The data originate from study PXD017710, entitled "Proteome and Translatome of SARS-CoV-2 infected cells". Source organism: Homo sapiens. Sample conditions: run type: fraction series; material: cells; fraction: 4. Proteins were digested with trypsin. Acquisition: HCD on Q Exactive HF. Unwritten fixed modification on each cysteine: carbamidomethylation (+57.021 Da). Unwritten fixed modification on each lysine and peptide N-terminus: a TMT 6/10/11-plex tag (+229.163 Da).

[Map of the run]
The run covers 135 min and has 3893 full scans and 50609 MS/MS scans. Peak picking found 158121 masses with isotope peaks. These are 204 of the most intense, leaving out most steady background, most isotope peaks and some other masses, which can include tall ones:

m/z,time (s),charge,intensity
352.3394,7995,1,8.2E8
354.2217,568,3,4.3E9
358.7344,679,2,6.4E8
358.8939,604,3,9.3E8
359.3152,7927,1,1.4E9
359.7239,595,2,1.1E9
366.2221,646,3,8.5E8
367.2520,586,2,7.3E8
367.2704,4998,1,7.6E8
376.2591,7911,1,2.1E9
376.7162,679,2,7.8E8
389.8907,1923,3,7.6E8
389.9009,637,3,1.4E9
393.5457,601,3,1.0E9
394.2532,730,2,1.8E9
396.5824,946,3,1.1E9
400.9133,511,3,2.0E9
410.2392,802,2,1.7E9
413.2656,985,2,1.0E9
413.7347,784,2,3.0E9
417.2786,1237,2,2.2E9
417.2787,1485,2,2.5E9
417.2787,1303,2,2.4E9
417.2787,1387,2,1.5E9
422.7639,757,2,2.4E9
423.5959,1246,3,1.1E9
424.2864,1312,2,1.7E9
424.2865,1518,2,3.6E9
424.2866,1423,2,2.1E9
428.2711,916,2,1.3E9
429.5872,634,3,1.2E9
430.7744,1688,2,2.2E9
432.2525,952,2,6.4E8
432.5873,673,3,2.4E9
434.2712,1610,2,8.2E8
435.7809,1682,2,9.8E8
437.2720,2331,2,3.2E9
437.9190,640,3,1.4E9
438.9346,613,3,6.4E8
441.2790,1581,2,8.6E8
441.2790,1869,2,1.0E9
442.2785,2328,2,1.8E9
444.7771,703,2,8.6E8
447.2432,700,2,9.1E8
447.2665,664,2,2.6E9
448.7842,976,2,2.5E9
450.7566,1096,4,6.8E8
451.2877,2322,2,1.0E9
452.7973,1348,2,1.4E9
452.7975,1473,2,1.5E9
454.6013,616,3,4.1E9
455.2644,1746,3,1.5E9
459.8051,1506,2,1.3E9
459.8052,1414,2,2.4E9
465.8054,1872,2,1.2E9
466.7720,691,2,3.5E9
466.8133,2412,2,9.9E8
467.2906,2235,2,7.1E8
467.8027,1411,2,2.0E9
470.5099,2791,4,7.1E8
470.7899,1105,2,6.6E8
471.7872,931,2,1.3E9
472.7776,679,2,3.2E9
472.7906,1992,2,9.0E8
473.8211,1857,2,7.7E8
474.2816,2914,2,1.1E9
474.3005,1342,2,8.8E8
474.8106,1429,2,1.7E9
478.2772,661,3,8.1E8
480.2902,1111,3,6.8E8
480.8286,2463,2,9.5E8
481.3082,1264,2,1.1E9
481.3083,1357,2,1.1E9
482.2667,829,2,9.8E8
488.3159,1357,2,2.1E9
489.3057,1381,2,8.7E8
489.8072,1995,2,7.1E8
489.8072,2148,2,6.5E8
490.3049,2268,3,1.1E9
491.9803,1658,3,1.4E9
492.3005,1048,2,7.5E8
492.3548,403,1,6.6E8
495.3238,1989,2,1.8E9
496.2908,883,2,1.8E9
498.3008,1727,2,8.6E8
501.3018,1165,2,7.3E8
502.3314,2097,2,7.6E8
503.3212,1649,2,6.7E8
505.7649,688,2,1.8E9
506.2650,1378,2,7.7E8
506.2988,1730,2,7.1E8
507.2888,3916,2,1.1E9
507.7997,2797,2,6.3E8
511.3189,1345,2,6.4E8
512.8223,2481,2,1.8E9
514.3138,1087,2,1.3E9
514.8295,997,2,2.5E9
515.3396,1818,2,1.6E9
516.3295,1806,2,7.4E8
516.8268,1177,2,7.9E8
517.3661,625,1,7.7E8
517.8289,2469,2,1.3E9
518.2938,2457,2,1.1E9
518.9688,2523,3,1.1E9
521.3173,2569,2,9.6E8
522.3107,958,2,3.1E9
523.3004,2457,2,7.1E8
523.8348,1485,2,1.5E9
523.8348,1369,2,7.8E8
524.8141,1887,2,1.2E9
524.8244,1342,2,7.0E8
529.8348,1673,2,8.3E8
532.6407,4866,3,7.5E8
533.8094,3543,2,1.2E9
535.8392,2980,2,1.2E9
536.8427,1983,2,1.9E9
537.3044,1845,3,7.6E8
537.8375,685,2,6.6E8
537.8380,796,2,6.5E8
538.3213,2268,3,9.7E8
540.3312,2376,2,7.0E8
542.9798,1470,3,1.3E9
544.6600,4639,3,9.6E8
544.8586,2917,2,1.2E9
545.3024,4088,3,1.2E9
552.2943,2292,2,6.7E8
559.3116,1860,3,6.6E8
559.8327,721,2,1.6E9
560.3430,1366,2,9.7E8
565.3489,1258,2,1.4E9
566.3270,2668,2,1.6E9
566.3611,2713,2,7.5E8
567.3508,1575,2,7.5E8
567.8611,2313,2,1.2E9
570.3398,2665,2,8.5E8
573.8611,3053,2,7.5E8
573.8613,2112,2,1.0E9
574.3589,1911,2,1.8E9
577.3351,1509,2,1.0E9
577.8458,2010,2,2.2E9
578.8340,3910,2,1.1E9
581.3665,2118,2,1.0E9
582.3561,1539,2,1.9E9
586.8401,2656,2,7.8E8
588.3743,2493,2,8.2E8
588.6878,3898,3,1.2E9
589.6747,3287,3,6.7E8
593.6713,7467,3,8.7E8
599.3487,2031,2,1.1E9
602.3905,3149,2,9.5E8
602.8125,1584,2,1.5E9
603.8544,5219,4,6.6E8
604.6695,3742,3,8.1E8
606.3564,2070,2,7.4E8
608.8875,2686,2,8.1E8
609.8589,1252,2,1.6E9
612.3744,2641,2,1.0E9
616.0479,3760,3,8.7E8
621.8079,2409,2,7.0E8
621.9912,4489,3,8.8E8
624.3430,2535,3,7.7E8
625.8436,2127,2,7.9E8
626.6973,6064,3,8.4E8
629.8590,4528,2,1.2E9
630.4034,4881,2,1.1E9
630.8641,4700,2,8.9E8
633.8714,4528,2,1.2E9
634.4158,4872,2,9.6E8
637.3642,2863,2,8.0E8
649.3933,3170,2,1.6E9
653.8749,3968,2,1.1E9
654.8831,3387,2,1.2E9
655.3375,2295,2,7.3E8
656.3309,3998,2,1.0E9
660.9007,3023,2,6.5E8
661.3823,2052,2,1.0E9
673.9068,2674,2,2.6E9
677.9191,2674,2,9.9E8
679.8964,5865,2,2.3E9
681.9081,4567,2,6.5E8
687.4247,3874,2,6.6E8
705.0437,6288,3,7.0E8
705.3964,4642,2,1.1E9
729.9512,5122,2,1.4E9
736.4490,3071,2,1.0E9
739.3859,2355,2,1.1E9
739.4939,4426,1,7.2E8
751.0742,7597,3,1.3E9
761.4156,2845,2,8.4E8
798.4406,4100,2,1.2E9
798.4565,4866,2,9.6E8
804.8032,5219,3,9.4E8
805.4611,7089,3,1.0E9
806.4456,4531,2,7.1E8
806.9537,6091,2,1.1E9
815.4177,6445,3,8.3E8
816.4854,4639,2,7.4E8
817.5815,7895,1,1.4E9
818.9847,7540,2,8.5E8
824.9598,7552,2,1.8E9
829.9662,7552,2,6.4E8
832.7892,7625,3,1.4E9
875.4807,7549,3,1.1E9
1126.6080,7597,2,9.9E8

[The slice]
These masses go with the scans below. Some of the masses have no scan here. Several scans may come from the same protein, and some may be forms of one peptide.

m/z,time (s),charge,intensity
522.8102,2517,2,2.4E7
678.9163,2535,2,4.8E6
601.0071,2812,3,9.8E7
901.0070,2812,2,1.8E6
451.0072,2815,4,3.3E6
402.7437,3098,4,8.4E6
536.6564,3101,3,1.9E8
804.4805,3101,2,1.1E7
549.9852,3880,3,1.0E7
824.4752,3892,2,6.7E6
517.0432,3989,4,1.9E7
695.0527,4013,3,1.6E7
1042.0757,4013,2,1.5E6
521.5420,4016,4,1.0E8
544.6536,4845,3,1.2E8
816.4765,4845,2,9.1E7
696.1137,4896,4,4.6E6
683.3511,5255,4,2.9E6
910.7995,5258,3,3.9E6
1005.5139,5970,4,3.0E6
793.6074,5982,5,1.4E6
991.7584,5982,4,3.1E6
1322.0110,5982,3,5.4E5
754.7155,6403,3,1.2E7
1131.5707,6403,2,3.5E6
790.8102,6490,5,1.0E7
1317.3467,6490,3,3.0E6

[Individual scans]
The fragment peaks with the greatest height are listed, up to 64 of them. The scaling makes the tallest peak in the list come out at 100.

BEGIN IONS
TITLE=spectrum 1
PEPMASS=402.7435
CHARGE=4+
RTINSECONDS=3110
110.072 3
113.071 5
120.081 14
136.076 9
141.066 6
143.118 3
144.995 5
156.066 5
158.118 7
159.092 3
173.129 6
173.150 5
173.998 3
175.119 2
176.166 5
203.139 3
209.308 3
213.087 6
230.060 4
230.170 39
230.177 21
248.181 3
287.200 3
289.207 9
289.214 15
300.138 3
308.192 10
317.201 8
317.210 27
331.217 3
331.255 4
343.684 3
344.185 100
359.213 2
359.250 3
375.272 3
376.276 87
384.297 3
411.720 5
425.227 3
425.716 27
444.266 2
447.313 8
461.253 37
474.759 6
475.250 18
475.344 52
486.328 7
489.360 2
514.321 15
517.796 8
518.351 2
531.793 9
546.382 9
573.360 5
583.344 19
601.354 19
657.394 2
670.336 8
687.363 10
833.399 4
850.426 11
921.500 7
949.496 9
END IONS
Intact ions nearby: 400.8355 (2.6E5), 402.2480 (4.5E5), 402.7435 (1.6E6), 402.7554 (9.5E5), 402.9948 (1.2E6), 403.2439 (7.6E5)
Potential peptides:
1. ERGDYVLAVK	very high
From: Filamin-B (FLNB, O75369)
Peak identities:
- y1, 376.276
- y2, 475.344
- y3, 546.382
- b1, 359.213
- b4, 687.363
- b4++, 344.185
- b5, 850.426
- b5++, 425.716
- b6, 949.496
- b6++, 475.250
- b7++, 531.793
- y1-NH3, 359.250
- b4-NH3, 670.336
- b5-NH3, 833.399
- a1, 331.217
- a6, 921.500
- imm(Y), 136.076
- tag ion, 230.170

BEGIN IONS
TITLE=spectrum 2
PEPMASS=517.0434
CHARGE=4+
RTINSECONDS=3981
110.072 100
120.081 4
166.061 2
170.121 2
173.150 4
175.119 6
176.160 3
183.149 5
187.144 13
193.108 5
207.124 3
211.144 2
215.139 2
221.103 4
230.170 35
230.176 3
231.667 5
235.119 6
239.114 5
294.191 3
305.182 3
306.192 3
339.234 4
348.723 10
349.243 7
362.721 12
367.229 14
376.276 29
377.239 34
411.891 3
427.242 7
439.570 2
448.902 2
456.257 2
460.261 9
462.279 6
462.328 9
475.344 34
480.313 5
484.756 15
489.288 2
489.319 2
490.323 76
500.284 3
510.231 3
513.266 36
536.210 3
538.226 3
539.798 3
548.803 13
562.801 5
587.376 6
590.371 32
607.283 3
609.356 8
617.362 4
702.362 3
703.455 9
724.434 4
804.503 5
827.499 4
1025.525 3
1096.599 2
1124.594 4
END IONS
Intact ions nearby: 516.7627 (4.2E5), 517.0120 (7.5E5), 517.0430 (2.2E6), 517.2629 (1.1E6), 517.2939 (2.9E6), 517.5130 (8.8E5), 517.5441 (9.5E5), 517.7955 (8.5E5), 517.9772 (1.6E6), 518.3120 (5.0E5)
Potential peptides:
1. FIPHEN(+0.98)GVHTIDVK	very high
From: Filamin-B (FLNB, O75369)
Peak identities:
- y1, 376.276
- y2, 475.344
- y3, 590.371
- y4, 703.455
- y5, 804.503
- b1, 377.239
- b2, 490.323
- b3, 587.376
- b4, 724.434
- b4++, 362.721
- b5++, 427.242
- b6++, 484.756
- b7, 1025.525
- b7++, 513.266
- b8, 1124.594
- b8++, 562.801
- y6-H2O++, 462.279
- a1, 349.243
- a2, 462.328
- a8, 1096.599
- internal IP-CO, 183.149
- internal TI-CO, 187.144
- internal PH-CO, 207.124
- internal IP, 211.144
- internal TI, 215.139
- internal HT-H2O, 221.103
- internal PH, 235.119
- internal HT, 239.114
- internal PHEN(+0.98)G, 536.210
- imm(H), 110.072
- imm(F), 120.081
- tag ion, 230.170

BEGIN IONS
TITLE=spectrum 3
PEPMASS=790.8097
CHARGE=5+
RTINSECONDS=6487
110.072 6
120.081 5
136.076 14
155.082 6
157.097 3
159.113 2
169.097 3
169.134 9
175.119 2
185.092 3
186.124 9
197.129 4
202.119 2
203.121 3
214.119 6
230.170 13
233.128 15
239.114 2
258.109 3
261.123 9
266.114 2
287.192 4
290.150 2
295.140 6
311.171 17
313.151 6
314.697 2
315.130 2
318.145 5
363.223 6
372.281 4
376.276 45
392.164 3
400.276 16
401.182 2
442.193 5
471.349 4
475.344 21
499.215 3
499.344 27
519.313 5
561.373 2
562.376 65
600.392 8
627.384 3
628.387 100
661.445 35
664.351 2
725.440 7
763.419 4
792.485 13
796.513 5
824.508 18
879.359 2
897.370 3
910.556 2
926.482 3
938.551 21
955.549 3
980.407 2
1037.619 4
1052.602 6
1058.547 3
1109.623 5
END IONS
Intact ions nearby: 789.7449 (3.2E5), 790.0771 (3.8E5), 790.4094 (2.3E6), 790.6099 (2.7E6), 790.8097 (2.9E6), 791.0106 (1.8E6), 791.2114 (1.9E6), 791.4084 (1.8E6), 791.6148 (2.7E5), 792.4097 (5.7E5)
Potential peptides:
1. GLVEPVNVVDNGDGTHTVTYTPSQEGPYMVSVK with an M+2 precursor	high
2. GLVEPVNVVDN(+0.98)GDGTHTVTYTPSQEGPYMVSVK with an M+1 precursor	very low
From: Filamin-B (FLNB, O75369)
Peak identities for the leading candidate:
- y1, 376.276
- y2, 475.344
- y3, 562.376
- y4, 661.445
- y5, 792.485
- y6, 955.549
- y7, 1052.602
- y8, 1109.623
- y17++, 1058.547
- b1, 287.192
- b2, 400.276
- b3, 499.344
- b4, 628.387
- b5, 725.440
- b6, 824.508
- b7, 938.551
- b8, 1037.619
- a2, 372.281
- a3, 471.349
- a4, 600.392
- a6, 796.513
- a7, 910.556
- internal GP, 155.082
- internal PS-CO, 157.097
- internal PV-CO, 169.134
- internal PS, 185.092
- internal VN-CO, 186.124
- internal PV, 197.129
- internal VN, 214.119
- internal PY-CO, 233.128
- internal TH, 239.114
- internal QE, 258.109
- internal PY, 261.123
- internal PSQ-H2O, 295.140
- internal PVN, 311.171
- internal PSQ, 313.151
- internal QEG, 315.130
- internal GPY, 318.145
- internal PYM, 392.164
- internal PSQE, 442.193
- internal PSQEG, 499.215
- imm(H), 110.072
- imm(Y), 136.076
- tag ion, 230.170

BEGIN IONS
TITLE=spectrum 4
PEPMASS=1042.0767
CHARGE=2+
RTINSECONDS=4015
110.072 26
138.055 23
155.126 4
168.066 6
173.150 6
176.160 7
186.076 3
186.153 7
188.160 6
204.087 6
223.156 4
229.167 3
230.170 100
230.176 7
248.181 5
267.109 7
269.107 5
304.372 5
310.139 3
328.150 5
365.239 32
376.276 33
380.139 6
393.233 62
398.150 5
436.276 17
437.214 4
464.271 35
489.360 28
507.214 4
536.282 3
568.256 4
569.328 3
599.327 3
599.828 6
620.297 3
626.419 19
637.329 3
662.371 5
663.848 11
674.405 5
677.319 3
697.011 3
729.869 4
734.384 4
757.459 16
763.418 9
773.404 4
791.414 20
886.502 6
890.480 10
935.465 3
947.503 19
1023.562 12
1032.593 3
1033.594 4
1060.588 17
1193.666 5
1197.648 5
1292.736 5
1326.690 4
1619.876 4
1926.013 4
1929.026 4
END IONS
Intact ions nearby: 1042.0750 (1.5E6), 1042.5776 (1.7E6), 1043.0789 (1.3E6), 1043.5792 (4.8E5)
Potential peptides:
1. YAPTEVGLHEMHIK	very high
From: Filamin-B (FLNB, O75369)
Peak identities:
- y1, 376.276
- y2, 489.360
- y3, 626.419
- y4, 757.459
- y5, 886.502
- y6, 1023.562
- y8, 1193.666
- y9, 1292.736
- y12, 1619.876
- b1, 393.233
- b2, 464.271
- b4, 662.371
- b5, 791.414
- b6, 890.480
- b7, 947.503
- b8, 1060.588
- b9, 1197.648
- b9++, 599.327
- b10, 1326.690
- b10++, 663.848
- b5-H2O, 773.404
- a1, 365.239
- a2, 436.276
- a5, 763.418
- a8, 1032.593
- internal HE, 267.109
- internal MH, 269.107
- internal PTE-H2O, 310.139
- internal PTE, 328.150
- internal HEM-H2O, 380.139
- internal HEM, 398.150
- internal GLHE, 437.214
- imm(H), 110.072
- tag ion, 230.170
- a8 isotope, 1033.594

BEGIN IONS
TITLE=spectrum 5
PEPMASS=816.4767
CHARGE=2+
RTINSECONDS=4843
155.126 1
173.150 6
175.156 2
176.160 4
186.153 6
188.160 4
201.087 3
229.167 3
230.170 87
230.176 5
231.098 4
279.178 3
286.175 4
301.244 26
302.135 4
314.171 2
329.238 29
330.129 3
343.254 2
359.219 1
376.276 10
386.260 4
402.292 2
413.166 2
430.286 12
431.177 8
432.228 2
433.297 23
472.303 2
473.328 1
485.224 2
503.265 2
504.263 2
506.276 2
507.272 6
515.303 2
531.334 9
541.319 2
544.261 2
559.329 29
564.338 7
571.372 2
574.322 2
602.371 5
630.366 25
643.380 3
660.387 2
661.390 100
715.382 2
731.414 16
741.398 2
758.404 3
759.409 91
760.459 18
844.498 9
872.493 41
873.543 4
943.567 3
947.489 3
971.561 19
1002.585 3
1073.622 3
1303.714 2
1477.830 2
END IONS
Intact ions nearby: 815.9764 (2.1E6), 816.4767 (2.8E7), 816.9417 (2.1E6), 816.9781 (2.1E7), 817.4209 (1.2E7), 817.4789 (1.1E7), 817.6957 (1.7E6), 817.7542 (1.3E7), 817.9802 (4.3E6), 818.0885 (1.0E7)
Potential peptides:
1. VTEAEIVPMGK	very high
From: Filamin-B (FLNB, O75369)
Peak identities:
- y1, 376.276
- y2, 433.297
- y3, 564.338
- y4, 661.390
- y5, 760.459
- y6, 873.543
- y7, 1002.585
- y8, 1073.622
- y10, 1303.714
- b1, 329.238
- b2, 430.286
- b3, 559.329
- b4, 630.366
- b5, 759.409
- b6, 872.493
- b7, 971.561
- y4-H2O, 643.380
- b3-H2O, 541.319
- b5-H2O, 741.398
- a1, 301.244
- a2, 402.292
- a3, 531.334
- a4, 602.371
- a5, 731.414
- a6, 844.498
- a7, 943.567
- internal EA, 201.087
- internal TE, 231.098
- internal TEA, 302.135
- internal AEI, 314.171
- internal EAE, 330.129
- internal TEAE, 431.177
- tag ion, 230.170

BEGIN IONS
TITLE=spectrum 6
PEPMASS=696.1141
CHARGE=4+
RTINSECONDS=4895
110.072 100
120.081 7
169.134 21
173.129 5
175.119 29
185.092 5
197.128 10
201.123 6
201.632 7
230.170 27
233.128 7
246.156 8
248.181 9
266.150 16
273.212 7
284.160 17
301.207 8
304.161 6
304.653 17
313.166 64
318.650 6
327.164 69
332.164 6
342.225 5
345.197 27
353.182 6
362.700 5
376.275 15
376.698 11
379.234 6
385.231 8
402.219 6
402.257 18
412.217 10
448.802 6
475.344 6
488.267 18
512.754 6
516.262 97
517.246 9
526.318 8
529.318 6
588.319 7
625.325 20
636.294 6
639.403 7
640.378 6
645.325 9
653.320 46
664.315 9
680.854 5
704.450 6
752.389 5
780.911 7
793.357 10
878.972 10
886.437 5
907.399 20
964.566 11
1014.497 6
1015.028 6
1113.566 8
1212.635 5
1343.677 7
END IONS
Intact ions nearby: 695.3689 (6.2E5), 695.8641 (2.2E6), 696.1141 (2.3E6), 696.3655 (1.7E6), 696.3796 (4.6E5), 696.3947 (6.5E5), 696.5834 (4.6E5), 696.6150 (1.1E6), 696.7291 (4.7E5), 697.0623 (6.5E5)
Potential peptides:
1. N(+0.98)GNHVANSPVSIMVVQSEIGDARR with an M+1 precursor	moderate
From: Filamin-B (FLNB, O75369), if the peptide is right
Peak identities:
- y1, 175.119
- y3, 402.257
- y3++, 201.632
- y12++, 680.854
- y14++, 780.911
- y16++, 878.972
- y19++, 1015.028
- b1, 345.197
- b2, 402.219
- b3, 516.262
- b4, 653.320
- b4++, 327.164
- b5, 752.389
- b5++, 376.698
- b6++, 412.217
- b8++, 512.754
- y3-NH3, 385.231
- y8-NH3, 886.437
- y9-NH3, 1014.497
- y10-NH3, 1113.566
- y11-NH3, 1212.635
- y12-NH3, 1343.677
- b4-NH3, 636.294
- b4-NH3++, 318.650
- b11-H2O++, 645.325
- a3, 488.267
- a4, 625.325
- internal PV-CO, 169.134
- internal SI-CO, 173.129
- internal SP, 185.092
- internal PV, 197.128
- internal SI, 201.123
- internal SPV-H2O, 266.150
- internal SPV, 284.160
- internal SIM, 332.164
- imm(H), 110.072
- tag ion, 230.170

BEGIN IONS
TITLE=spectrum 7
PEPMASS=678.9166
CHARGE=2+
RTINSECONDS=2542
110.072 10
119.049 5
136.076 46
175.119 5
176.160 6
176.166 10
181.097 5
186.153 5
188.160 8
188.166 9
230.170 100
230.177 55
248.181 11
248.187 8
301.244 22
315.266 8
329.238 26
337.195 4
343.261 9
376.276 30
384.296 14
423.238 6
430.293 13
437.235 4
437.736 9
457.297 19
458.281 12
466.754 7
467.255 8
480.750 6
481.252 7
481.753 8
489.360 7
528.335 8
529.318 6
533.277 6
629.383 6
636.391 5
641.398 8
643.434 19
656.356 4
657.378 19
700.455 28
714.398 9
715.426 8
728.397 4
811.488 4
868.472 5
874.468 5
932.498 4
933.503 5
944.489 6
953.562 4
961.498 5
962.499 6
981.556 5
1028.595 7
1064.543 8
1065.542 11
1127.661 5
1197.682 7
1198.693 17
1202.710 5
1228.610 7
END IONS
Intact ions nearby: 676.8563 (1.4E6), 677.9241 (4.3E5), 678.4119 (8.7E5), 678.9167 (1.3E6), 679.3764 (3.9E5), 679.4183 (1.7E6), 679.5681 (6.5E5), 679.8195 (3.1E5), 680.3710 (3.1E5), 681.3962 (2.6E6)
Potential peptides:
1. VQAQ(+0.98)GPGLK	low
2. VQ(+0.98)AQGPGLK	low
From: Filamin-B (FLNB, O75369)
Peak identities for the leading candidate:
- y1, 376.276
- y2, 489.360
- y4, 643.434
- y5, 700.455
- y8, 1028.595
- b1, 329.238
- b2, 457.297
- b3, 528.335
- b4, 657.378
- b5, 714.398
- b7, 868.472
- b8, 981.556
- a1, 301.244
- a4, 629.383
- a8, 953.562
- tag ion, 230.170

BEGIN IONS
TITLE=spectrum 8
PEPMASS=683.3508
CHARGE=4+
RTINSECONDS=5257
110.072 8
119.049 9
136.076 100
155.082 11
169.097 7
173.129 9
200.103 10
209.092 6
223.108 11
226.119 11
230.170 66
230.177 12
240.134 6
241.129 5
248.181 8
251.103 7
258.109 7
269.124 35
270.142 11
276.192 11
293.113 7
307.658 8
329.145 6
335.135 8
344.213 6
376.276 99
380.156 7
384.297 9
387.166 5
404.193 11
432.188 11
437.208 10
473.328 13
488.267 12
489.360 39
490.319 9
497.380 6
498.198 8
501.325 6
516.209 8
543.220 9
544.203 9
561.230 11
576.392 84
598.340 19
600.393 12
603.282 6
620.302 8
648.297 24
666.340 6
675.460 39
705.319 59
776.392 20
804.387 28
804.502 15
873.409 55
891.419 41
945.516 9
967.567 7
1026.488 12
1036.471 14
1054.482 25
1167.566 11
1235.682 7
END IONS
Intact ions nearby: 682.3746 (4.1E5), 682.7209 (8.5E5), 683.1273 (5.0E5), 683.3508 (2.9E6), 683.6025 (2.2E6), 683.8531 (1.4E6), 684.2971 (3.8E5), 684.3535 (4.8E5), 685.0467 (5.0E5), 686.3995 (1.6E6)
Potential peptides:
1. NGSCGVSYIAQEPGNYEVSIK	very high
From: Filamin-B (FLNB, O75369)
Peak identities:
- y1, 376.276
- y2, 489.360
- y3, 576.392
- y4, 675.460
- y5, 804.502
- y6, 967.567
- y9, 1235.682
- b1, 344.213
- b3, 488.267
- b4, 648.297
- b5, 705.319
- b6, 804.387
- b7, 891.419
- b8, 1054.482
- b9, 1167.566
- b7-H2O, 873.409
- b8-H2O, 1036.471
- a4, 620.302
- a6, 776.392
- a8, 1026.488
- internal PG, 155.082
- internal AQ, 200.103
- internal SY-CO, 223.108
- internal SY, 251.103
- internal QE, 258.109
- internal PGN, 269.124
- internal YE, 293.113
- internal AQE, 329.145
- internal GNY, 335.135
- internal PGNY, 432.188
- internal PGNYE, 561.230
- imm(Y), 136.076
- tag ion, 230.170

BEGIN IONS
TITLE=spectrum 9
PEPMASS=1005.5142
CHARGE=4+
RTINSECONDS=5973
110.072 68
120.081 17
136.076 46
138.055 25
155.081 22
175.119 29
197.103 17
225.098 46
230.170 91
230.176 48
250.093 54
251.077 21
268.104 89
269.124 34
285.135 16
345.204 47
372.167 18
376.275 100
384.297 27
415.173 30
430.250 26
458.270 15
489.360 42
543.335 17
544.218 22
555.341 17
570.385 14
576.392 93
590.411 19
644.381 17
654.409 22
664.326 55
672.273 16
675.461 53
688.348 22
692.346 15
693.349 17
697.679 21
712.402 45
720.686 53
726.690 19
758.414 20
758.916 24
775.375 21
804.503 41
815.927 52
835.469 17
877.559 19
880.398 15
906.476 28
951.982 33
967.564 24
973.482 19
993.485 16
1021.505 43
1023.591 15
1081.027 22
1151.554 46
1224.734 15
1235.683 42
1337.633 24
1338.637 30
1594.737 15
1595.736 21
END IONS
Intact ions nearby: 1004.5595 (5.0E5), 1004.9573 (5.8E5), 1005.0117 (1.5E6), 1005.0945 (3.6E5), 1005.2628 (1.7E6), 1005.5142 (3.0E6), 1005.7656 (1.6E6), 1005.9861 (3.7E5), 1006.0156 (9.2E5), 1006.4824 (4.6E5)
Potential peptides:
1. AEITFDDHKN(+0.98)GSCGVSYIAQEPGNYEVSIK with an M+2 precursor	high
From: Filamin-B (FLNB, O75369)
Peak identities:
- y1, 376.275
- y2, 489.360
- y3, 576.392
- y4, 675.461
- y5, 804.503
- y6, 967.564
- y9, 1235.683
- b2, 430.250
- b3, 543.335
- b4, 644.381
- b6, 906.476
- b7, 1021.505
- b9++, 758.414
- b10++, 815.927
- b15+++, 697.679
- b16+++, 726.690
- b16-NH3++, 1081.027
- internal PGN, 269.124
- imm(H), 110.072
- imm(F), 120.081
- imm(Y), 136.076
- tag ion, 230.170
- b9++ isotope, 758.916

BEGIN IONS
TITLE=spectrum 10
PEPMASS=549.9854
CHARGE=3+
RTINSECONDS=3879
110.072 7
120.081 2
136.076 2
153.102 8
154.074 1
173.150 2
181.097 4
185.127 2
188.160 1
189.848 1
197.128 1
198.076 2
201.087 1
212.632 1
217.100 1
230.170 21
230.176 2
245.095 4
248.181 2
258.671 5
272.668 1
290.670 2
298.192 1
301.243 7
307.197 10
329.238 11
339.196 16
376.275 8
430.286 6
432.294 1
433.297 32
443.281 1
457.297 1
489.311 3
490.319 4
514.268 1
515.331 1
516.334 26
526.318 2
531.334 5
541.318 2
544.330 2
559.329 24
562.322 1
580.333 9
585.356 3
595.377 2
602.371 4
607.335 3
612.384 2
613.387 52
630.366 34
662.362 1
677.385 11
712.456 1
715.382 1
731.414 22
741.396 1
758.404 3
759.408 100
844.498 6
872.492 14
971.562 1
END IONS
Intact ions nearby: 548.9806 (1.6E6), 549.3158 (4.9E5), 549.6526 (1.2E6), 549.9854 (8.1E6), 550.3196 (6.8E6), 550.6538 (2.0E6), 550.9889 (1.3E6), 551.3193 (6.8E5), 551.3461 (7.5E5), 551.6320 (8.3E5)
Against scan 5, this peptide measures about 16.00 Da heavier. Shared peaks include that scan's b2, b3, b4, b5, b6, b7, y1 and y2. Moved by the same mass: scan 5's y3 to 580.333, y4 to 677.385.
Potential peptides:
1. VTEAEIVPM(+15.99)GK	very high
From: Filamin-B (FLNB, O75369)
Peak identities:
- y1, 376.275
- y2, 433.297
- y3, 580.333
- y3++, 290.670
- y4, 677.385
- y4++, 339.196
- b1, 329.238
- b2, 430.286
- b3, 559.329
- b4, 630.366
- b5, 759.408
- b6, 872.492
- b7, 971.562
- y3-CH4SO, 516.334
- y3-H2O, 562.322
- y3-CH4SO++, 258.671
- y4-CH4SO, 613.387
- y4-CH4SO++, 307.197
- y5-CH4SO, 712.456
- b3-H2O, 541.318
- b5-H2O, 741.396
- a1, 301.243
- a3, 531.334
- a4, 602.371
- a5, 731.414
- a6, 844.498
- internal VP, 197.128
- internal EA, 201.087
- internal PM(+15.99)-CO, 217.100
- internal PM(+15.99), 245.095
- tag ion, 230.170

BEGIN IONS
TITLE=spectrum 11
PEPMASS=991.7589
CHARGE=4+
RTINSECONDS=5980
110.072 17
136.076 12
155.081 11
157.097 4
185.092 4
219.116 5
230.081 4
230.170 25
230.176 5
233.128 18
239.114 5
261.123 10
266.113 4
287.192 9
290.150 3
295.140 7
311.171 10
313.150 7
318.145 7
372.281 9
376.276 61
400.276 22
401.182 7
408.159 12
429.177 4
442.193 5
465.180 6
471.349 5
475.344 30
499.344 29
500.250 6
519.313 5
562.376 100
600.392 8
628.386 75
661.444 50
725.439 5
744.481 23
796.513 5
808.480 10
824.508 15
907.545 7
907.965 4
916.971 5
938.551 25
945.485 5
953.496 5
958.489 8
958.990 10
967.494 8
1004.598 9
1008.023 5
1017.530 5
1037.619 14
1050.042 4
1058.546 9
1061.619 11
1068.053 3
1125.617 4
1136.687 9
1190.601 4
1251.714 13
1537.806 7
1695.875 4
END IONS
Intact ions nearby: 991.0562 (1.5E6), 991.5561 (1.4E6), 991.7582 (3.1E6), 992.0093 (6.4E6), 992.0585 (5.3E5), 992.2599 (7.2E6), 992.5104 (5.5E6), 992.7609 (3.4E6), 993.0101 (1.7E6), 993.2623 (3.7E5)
Potential peptides:
1. GLVEPVNVVDNGDGTHTVTYTPSQEGPYM(+15.99)VSVK	very high
From: Filamin-B (FLNB, O75369)
Peak identities:
- y1, 376.276
- y2, 475.344
- y3, 562.376
- y4, 661.444
- y5, 808.480
- y8, 1125.617
- b1, 287.192
- b2, 400.276
- b3, 499.344
- b4, 628.386
- b5, 725.439
- b6, 824.508
- b7, 938.551
- b8, 1037.619
- b9, 1136.687
- b10, 1251.714
- b13, 1537.806
- b15, 1695.875
- b16++, 916.971
- b17++, 967.494
- y5-CH4SO, 744.481
- y6-CH4SO, 907.545
- y7-CH4SO, 1004.598
- y8-CH4SO, 1061.619
- b16-H2O++, 907.965
- b17-H2O++, 958.489
- b17-NH3++, 958.990
- b18-H2O++, 1008.023
- b19-H2O++, 1058.546
- b21-H2O++, 1190.601
- a2, 372.281
- a3, 471.349
- a4, 600.392
- a6, 796.513
- internal GP, 155.081
- internal PS-CO, 157.097
- internal PS, 185.092
- internal PY-CO, 233.128
- internal TH, 239.114
- internal PY, 261.123
- internal PSQ-H2O, 295.140
- internal PVN, 311.171
- internal PSQ, 313.150
- internal GPY, 318.145
- internal PYM(+15.99), 408.159
- internal PSQE, 442.193
- internal GPYM(+15.99), 465.180
- imm(H), 110.072
- imm(Y), 136.076
- tag ion, 230.170

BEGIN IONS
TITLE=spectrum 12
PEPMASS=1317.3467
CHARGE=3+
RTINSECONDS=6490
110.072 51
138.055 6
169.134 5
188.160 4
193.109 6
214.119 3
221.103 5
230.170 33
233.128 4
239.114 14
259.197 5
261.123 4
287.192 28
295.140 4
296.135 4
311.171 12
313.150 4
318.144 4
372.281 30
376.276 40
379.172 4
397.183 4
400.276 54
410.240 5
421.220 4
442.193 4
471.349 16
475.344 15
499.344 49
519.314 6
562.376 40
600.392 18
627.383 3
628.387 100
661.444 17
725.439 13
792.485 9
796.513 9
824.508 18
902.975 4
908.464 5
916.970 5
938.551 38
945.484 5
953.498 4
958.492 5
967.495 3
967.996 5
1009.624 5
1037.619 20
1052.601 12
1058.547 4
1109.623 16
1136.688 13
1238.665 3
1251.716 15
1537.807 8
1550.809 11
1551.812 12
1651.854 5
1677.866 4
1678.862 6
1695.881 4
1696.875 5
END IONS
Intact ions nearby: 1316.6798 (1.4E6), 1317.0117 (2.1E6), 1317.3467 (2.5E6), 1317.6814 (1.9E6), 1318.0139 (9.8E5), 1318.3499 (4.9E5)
Potential peptides:
1. GLVEPVNVVDNGDGTHTVTYTPSQEGPYMVSVK with an M+2 precursor	very high
From: Filamin-B (FLNB, O75369)
Peak identities:
- y1, 376.276
- y2, 475.344
- y3, 562.376
- y4, 661.444
- y5, 792.485
- y7, 1052.601
- y8, 1109.623
- y9, 1238.665
- y12, 1550.809
- y13, 1651.854
- y15++, 958.492
- y17++, 1058.547
- b1, 287.192
- b2, 400.276
- b3, 499.344
- b4, 628.387
- b5, 725.439
- b6, 824.508
- b7, 938.551
- b8, 1037.619
- b9, 1136.688
- b10, 1251.716
- b13, 1537.807
- b15, 1695.881
- b16++, 916.970
- b17++, 967.495
- b15-H2O, 1677.866
- b15-NH3, 1678.862
- b16-NH3++, 908.464
- a1, 259.197
- a2, 372.281
- a3, 471.349
- a4, 600.392
- a6, 796.513
- a8, 1009.624
- internal VN, 214.119
- internal TH-H2O, 221.103
- internal PY-CO, 233.128
- internal TH, 239.114
- internal PY, 261.123
- internal PSQ-H2O, 295.140
- internal GTH, 296.135
- internal PVN, 311.171
- internal PSQ, 313.150
- internal GPY, 318.144
- internal GTHT, 397.183
- internal PVNV, 410.240
- internal PSQE, 442.193
- imm(H), 110.072
- tag ion, 230.170
- b17++ isotope, 967.996
- y12 isotope, 1551.812
- b15 isotope, 1696.875

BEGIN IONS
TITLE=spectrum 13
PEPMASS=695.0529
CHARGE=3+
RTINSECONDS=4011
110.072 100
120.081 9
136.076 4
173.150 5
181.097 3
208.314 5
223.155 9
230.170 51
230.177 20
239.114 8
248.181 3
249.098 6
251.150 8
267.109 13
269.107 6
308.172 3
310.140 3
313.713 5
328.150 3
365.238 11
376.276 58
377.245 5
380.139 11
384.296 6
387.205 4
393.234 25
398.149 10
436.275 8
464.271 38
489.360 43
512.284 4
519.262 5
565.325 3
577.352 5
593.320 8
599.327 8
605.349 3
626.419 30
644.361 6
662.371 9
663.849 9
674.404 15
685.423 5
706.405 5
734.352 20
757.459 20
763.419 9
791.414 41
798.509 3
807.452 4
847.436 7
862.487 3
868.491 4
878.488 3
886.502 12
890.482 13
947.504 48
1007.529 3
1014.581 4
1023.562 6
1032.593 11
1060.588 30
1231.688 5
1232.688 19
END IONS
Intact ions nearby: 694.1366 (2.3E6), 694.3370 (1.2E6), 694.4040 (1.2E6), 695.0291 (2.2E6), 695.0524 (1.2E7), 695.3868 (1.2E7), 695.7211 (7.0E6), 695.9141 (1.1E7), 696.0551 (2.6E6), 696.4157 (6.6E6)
Same neutral mass as scan 4, at another charge and at about the same time. The peaks in common include that scan's b9++, b10++, y1, y2, y3, y4, y5 and y6.
Potential peptides:
1. YAPTEVGLHEMHIK	very high
From: Filamin-B (FLNB, O75369)
Peak identities:
- y1, 376.276
- y2, 489.360
- y3, 626.419
- y3++, 313.713
- y4, 757.459
- y5, 886.502
- y6, 1023.562
- y6++, 512.284
- b1, 393.234
- b2, 464.271
- b4, 662.371
- b5, 791.414
- b6, 890.482
- b7, 947.504
- b8, 1060.588
- b9++, 599.327
- b10++, 663.849
- y5-H2O, 868.491
- b4-H2O, 644.361
- a1, 365.238
- a2, 436.275
- a5, 763.419
- a6, 862.487
- a8, 1032.593
- internal LH-CO, 223.155
- internal HE-CO, 239.114
- internal HE-H2O, 249.098
- internal LH, 251.150
- internal HE, 267.109
- internal MH, 269.107
- internal GLH, 308.172
- internal PTE-H2O, 310.140
- internal PTE, 328.150
- internal HEM-H2O, 380.139
- internal HEM, 398.149
- imm(H), 110.072
- imm(Y), 136.076
- tag ion, 230.170

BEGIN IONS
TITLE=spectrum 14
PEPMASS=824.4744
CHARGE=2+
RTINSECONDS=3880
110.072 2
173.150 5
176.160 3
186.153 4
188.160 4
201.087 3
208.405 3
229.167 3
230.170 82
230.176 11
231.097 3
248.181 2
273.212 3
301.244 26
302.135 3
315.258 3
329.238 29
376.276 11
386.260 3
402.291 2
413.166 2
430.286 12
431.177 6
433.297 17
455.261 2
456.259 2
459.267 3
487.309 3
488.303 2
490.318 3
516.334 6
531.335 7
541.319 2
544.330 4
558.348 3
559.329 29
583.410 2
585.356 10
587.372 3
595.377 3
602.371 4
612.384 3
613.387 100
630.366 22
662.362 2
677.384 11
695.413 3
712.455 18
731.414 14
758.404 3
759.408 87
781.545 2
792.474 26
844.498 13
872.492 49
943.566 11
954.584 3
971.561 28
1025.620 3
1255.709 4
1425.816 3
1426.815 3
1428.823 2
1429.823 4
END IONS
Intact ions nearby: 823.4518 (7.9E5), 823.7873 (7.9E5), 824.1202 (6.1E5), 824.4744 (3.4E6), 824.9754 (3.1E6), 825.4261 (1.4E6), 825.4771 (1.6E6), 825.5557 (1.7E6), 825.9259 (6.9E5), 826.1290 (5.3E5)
The same neutral mass as scan 10, in a different charge state and at about the same time. Shared peaks include scan 10's b3, b4, b5, b6, b7, y1, y2 and y4.
Potential peptides:
1. VTEAEIVPM(+15.99)GK	very high
From: Filamin-B (FLNB, O75369)
Peak identities:
- y1, 376.276
- y2, 433.297
- y4, 677.384
- b1, 329.238
- b2, 430.286
- b3, 559.329
- b4, 630.366
- b5, 759.408
- b6, 872.492
- b7, 971.561
- y3-CH4SO, 516.334
- y4-CH4SO, 613.387
- y5-CH4SO, 712.455
- y7-CH4SO, 954.584
- y8-CH4SO, 1025.620
- y10-CH4SO, 1255.709
- b3-H2O, 541.319
- a1, 301.244
- a2, 402.291
- a3, 531.335
- a4, 602.371
- a5, 731.414
- a6, 844.498
- a7, 943.566
- parent-CH4SO++, 792.474
- internal EA, 201.087
- internal TE, 231.097
- internal TEA, 302.135
- internal TEAE, 431.177
- tag ion, 230.170

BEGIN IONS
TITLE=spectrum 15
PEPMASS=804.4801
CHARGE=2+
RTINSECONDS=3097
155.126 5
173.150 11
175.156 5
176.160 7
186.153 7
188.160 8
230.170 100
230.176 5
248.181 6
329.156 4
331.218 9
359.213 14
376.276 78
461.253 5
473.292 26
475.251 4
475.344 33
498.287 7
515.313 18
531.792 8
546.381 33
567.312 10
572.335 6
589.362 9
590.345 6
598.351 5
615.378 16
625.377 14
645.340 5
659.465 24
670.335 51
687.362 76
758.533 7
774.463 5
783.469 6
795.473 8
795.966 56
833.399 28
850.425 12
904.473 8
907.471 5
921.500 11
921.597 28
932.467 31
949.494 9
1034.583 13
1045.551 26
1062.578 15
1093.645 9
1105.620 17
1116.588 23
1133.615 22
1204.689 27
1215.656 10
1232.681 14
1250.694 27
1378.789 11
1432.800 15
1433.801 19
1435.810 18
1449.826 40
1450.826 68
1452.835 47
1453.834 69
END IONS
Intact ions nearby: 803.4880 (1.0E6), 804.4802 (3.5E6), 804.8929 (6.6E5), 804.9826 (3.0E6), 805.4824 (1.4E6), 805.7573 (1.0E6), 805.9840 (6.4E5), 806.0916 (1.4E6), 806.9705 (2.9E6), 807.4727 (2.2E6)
Same neutral mass as scan 1, at another charge and at about the same time. The peaks in common include scan 1's b4, b5, b6, b6++, b7++, y1, y2 and y3.
Potential peptides:
1. ERGDYVLAVK	very high
From: Filamin-B (FLNB, O75369)
Peak identities:
- y1, 376.276
- y2, 475.344
- y3, 546.381
- y4, 659.465
- y5, 758.533
- y6, 921.597
- y8, 1093.645
- y9++, 625.377
- b1, 359.213
- b2, 515.313
- b3, 572.335
- b4, 687.362
- b5, 850.425
- b6, 949.494
- b6++, 475.251
- b7, 1062.578
- b7++, 531.792
- b8, 1133.615
- b8++, 567.312
- b9, 1232.681
- b2-NH3, 498.287
- b4-NH3, 670.335
- b5-NH3, 833.399
- b6-NH3, 932.467
- b7-NH3, 1045.551
- b8-NH3, 1116.588
- b9-NH3, 1215.656
- a1, 331.218
- a6, 921.500
- a7, 1034.583
- a8, 1105.620
- a9, 1204.689
- parent-H2O++, 795.473
- parent-NH3++, 795.966
- internal RGD, 329.156
- tag ion, 230.170

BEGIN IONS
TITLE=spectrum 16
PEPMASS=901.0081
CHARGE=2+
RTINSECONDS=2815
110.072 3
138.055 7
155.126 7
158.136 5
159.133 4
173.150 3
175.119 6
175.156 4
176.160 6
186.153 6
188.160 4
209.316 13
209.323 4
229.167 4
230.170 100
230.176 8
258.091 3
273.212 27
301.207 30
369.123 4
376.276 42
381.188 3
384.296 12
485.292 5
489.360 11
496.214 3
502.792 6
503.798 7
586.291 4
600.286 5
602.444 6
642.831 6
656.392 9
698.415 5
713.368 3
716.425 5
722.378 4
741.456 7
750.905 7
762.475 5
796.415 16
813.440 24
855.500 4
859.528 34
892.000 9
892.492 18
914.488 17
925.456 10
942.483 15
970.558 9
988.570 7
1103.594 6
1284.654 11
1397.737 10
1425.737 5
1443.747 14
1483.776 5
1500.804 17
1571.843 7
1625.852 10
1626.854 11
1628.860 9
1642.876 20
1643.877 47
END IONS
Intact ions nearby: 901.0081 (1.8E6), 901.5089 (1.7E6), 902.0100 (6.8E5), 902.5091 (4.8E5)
Potential peptides:
1. APSGRDEPCLLK	very high
From: Filamin-B (FLNB, O75369)
Peak identities:
- y1, 376.276
- y2, 489.360
- y3, 602.444
- y4, 762.475
- y5, 859.528
- y6, 988.570
- y7, 1103.594
- y11, 1500.804
- y11++, 750.905
- b1, 301.207
- b3, 485.292
- b5, 698.415
- b6, 813.440
- b7, 942.483
- b9++, 600.286
- b11, 1425.737
- b11++, 713.368
- y6-H2O, 970.558
- y11-NH3, 1483.776
- b6-NH3, 796.415
- b7-NH3, 925.456
- a1, 273.212
- a7, 914.488
- a11, 1397.737
- parent-H2O++, 892.000
- parent-NH3++, 892.492
- internal PC, 258.091
- tag ion, 230.170

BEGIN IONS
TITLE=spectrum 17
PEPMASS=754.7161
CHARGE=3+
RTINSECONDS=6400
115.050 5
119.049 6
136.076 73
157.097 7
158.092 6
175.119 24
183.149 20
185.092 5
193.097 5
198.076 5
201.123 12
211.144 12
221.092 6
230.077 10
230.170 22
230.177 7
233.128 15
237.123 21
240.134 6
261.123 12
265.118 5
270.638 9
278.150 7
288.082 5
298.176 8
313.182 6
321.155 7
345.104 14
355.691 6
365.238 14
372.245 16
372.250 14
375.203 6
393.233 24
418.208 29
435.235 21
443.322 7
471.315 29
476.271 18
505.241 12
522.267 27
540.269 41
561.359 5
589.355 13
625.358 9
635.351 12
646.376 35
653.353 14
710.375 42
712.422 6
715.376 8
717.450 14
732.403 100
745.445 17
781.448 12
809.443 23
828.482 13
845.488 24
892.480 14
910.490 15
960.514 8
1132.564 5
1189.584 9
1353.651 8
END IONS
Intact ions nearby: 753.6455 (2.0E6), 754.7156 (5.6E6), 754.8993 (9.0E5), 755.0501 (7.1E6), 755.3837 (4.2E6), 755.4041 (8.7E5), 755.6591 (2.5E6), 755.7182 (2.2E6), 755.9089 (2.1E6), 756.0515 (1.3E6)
Potential peptides:
1. YM(+15.99)IGVTYGGDDIPLSPYR	very high
From: Filamin-B (FLNB, O75369)
Peak identities:
- y1, 175.119
- y3, 435.235
- y4, 522.267
- y5, 635.351
- y6, 732.403
- y7, 845.488
- y8, 960.514
- y10, 1132.564
- y11, 1189.584
- b1, 393.233
- b2, 540.269
- b3, 653.353
- b4, 710.375
- b5, 809.443
- b6, 910.490
- y1-NH3, 158.092
- y2-NH3, 321.155
- y3-NH3, 418.208
- y4-NH3, 505.241
- y6-NH3, 715.376
- b2-CH4SO, 476.271
- b3-CH4SO, 589.355
- b4-CH4SO, 646.376
- b5-CH4SO, 745.445
- b6-H2O, 892.480
- b11-CH4SO, 1353.651
- a1, 365.238
- a3, 625.358
- a5, 781.448
- internal GG, 115.050
- internal GV, 157.097
- internal IP-CO, 183.149
- internal SP, 185.092
- internal YG-CO, 193.097
- internal VT, 201.123
- internal IP, 211.144
- internal YG, 221.092
- internal GGD, 230.077
- internal PY-CO, 233.128
- internal TY-CO, 237.123
- internal PY, 261.123
- internal TY, 265.118
- internal GDD, 288.082
- internal PLS, 298.176
- internal GGDD, 345.104
- imm(Y), 136.076
- tag ion, 230.170

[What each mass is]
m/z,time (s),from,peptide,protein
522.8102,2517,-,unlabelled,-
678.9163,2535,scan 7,VQAQ(+0.98)GPGLK (site uncertain),FLNB
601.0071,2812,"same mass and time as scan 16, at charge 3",APSGRDEPCLLK,FLNB
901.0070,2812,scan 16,APSGRDEPCLLK,FLNB
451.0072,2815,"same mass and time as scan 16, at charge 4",APSGRDEPCLLK,FLNB
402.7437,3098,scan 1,ERGDYVLAVK,FLNB
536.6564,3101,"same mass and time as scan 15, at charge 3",ERGDYVLAVK,FLNB
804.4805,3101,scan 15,ERGDYVLAVK,FLNB
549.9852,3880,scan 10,VTEAEIVPM(+15.99)GK,FLNB
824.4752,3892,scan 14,VTEAEIVPM(+15.99)GK,FLNB
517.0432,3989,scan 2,FIPHEN(+0.98)GVHTIDVK,FLNB
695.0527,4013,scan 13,YAPTEVGLHEMHIK,FLNB
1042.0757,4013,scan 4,YAPTEVGLHEMHIK,FLNB
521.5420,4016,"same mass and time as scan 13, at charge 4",YAPTEVGLHEMHIK,FLNB
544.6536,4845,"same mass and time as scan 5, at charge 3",VTEAEIVPMGK,FLNB
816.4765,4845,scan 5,VTEAEIVPMGK,FLNB
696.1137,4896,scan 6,N(+0.98)GNHVANSPVSIMVVQSEIGDARR with an M+1 precursor (uncertain),"FLNB, if the peptide is right"
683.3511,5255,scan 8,NGSCGVSYIAQEPGNYEVSIK,FLNB
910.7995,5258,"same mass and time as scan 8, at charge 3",NGSCGVSYIAQEPGNYEVSIK,FLNB
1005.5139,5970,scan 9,AEITFDDHKN(+0.98)GSCGVSYIAQEPGNYEVSIK with an M+2 precursor,FLNB
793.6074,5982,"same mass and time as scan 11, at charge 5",GLVEPVNVVDNGDGTHTVTYTPSQEGPYM(+15.99)VSVK,FLNB
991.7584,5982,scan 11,GLVEPVNVVDNGDGTHTVTYTPSQEGPYM(+15.99)VSVK,FLNB
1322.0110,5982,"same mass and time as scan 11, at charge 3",GLVEPVNVVDNGDGTHTVTYTPSQEGPYM(+15.99)VSVK,FLNB
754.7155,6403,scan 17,YM(+15.99)IGVTYGGDDIPLSPYR,FLNB
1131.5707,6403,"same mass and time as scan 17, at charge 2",YM(+15.99)IGVTYGGDDIPLSPYR,FLNB
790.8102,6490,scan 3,GLVEPVNVVDNGDGTHTVTYTPSQEGPYMVSVK with an M+2 precursor,FLNB
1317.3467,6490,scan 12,GLVEPVNVVDNGDGTHTVTYTPSQEGPYMVSVK with an M+2 precursor,FLNB

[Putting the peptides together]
- Scans 1, 2, 3, 4, 5, 7, 8, 9, 10, 11, 12, 13, 14, 15, 16 and 17: 10 peptides of Filamin-B (FLNB, O75369). These scans cover residues 1331-1339, 1464-1496, 1588-1605, 1788-1801, 1944-1955, 2140-2150, 2236-2265, 2347-2360 and 2577-2586 of its 2602 residues. Scan 6 may belong here too.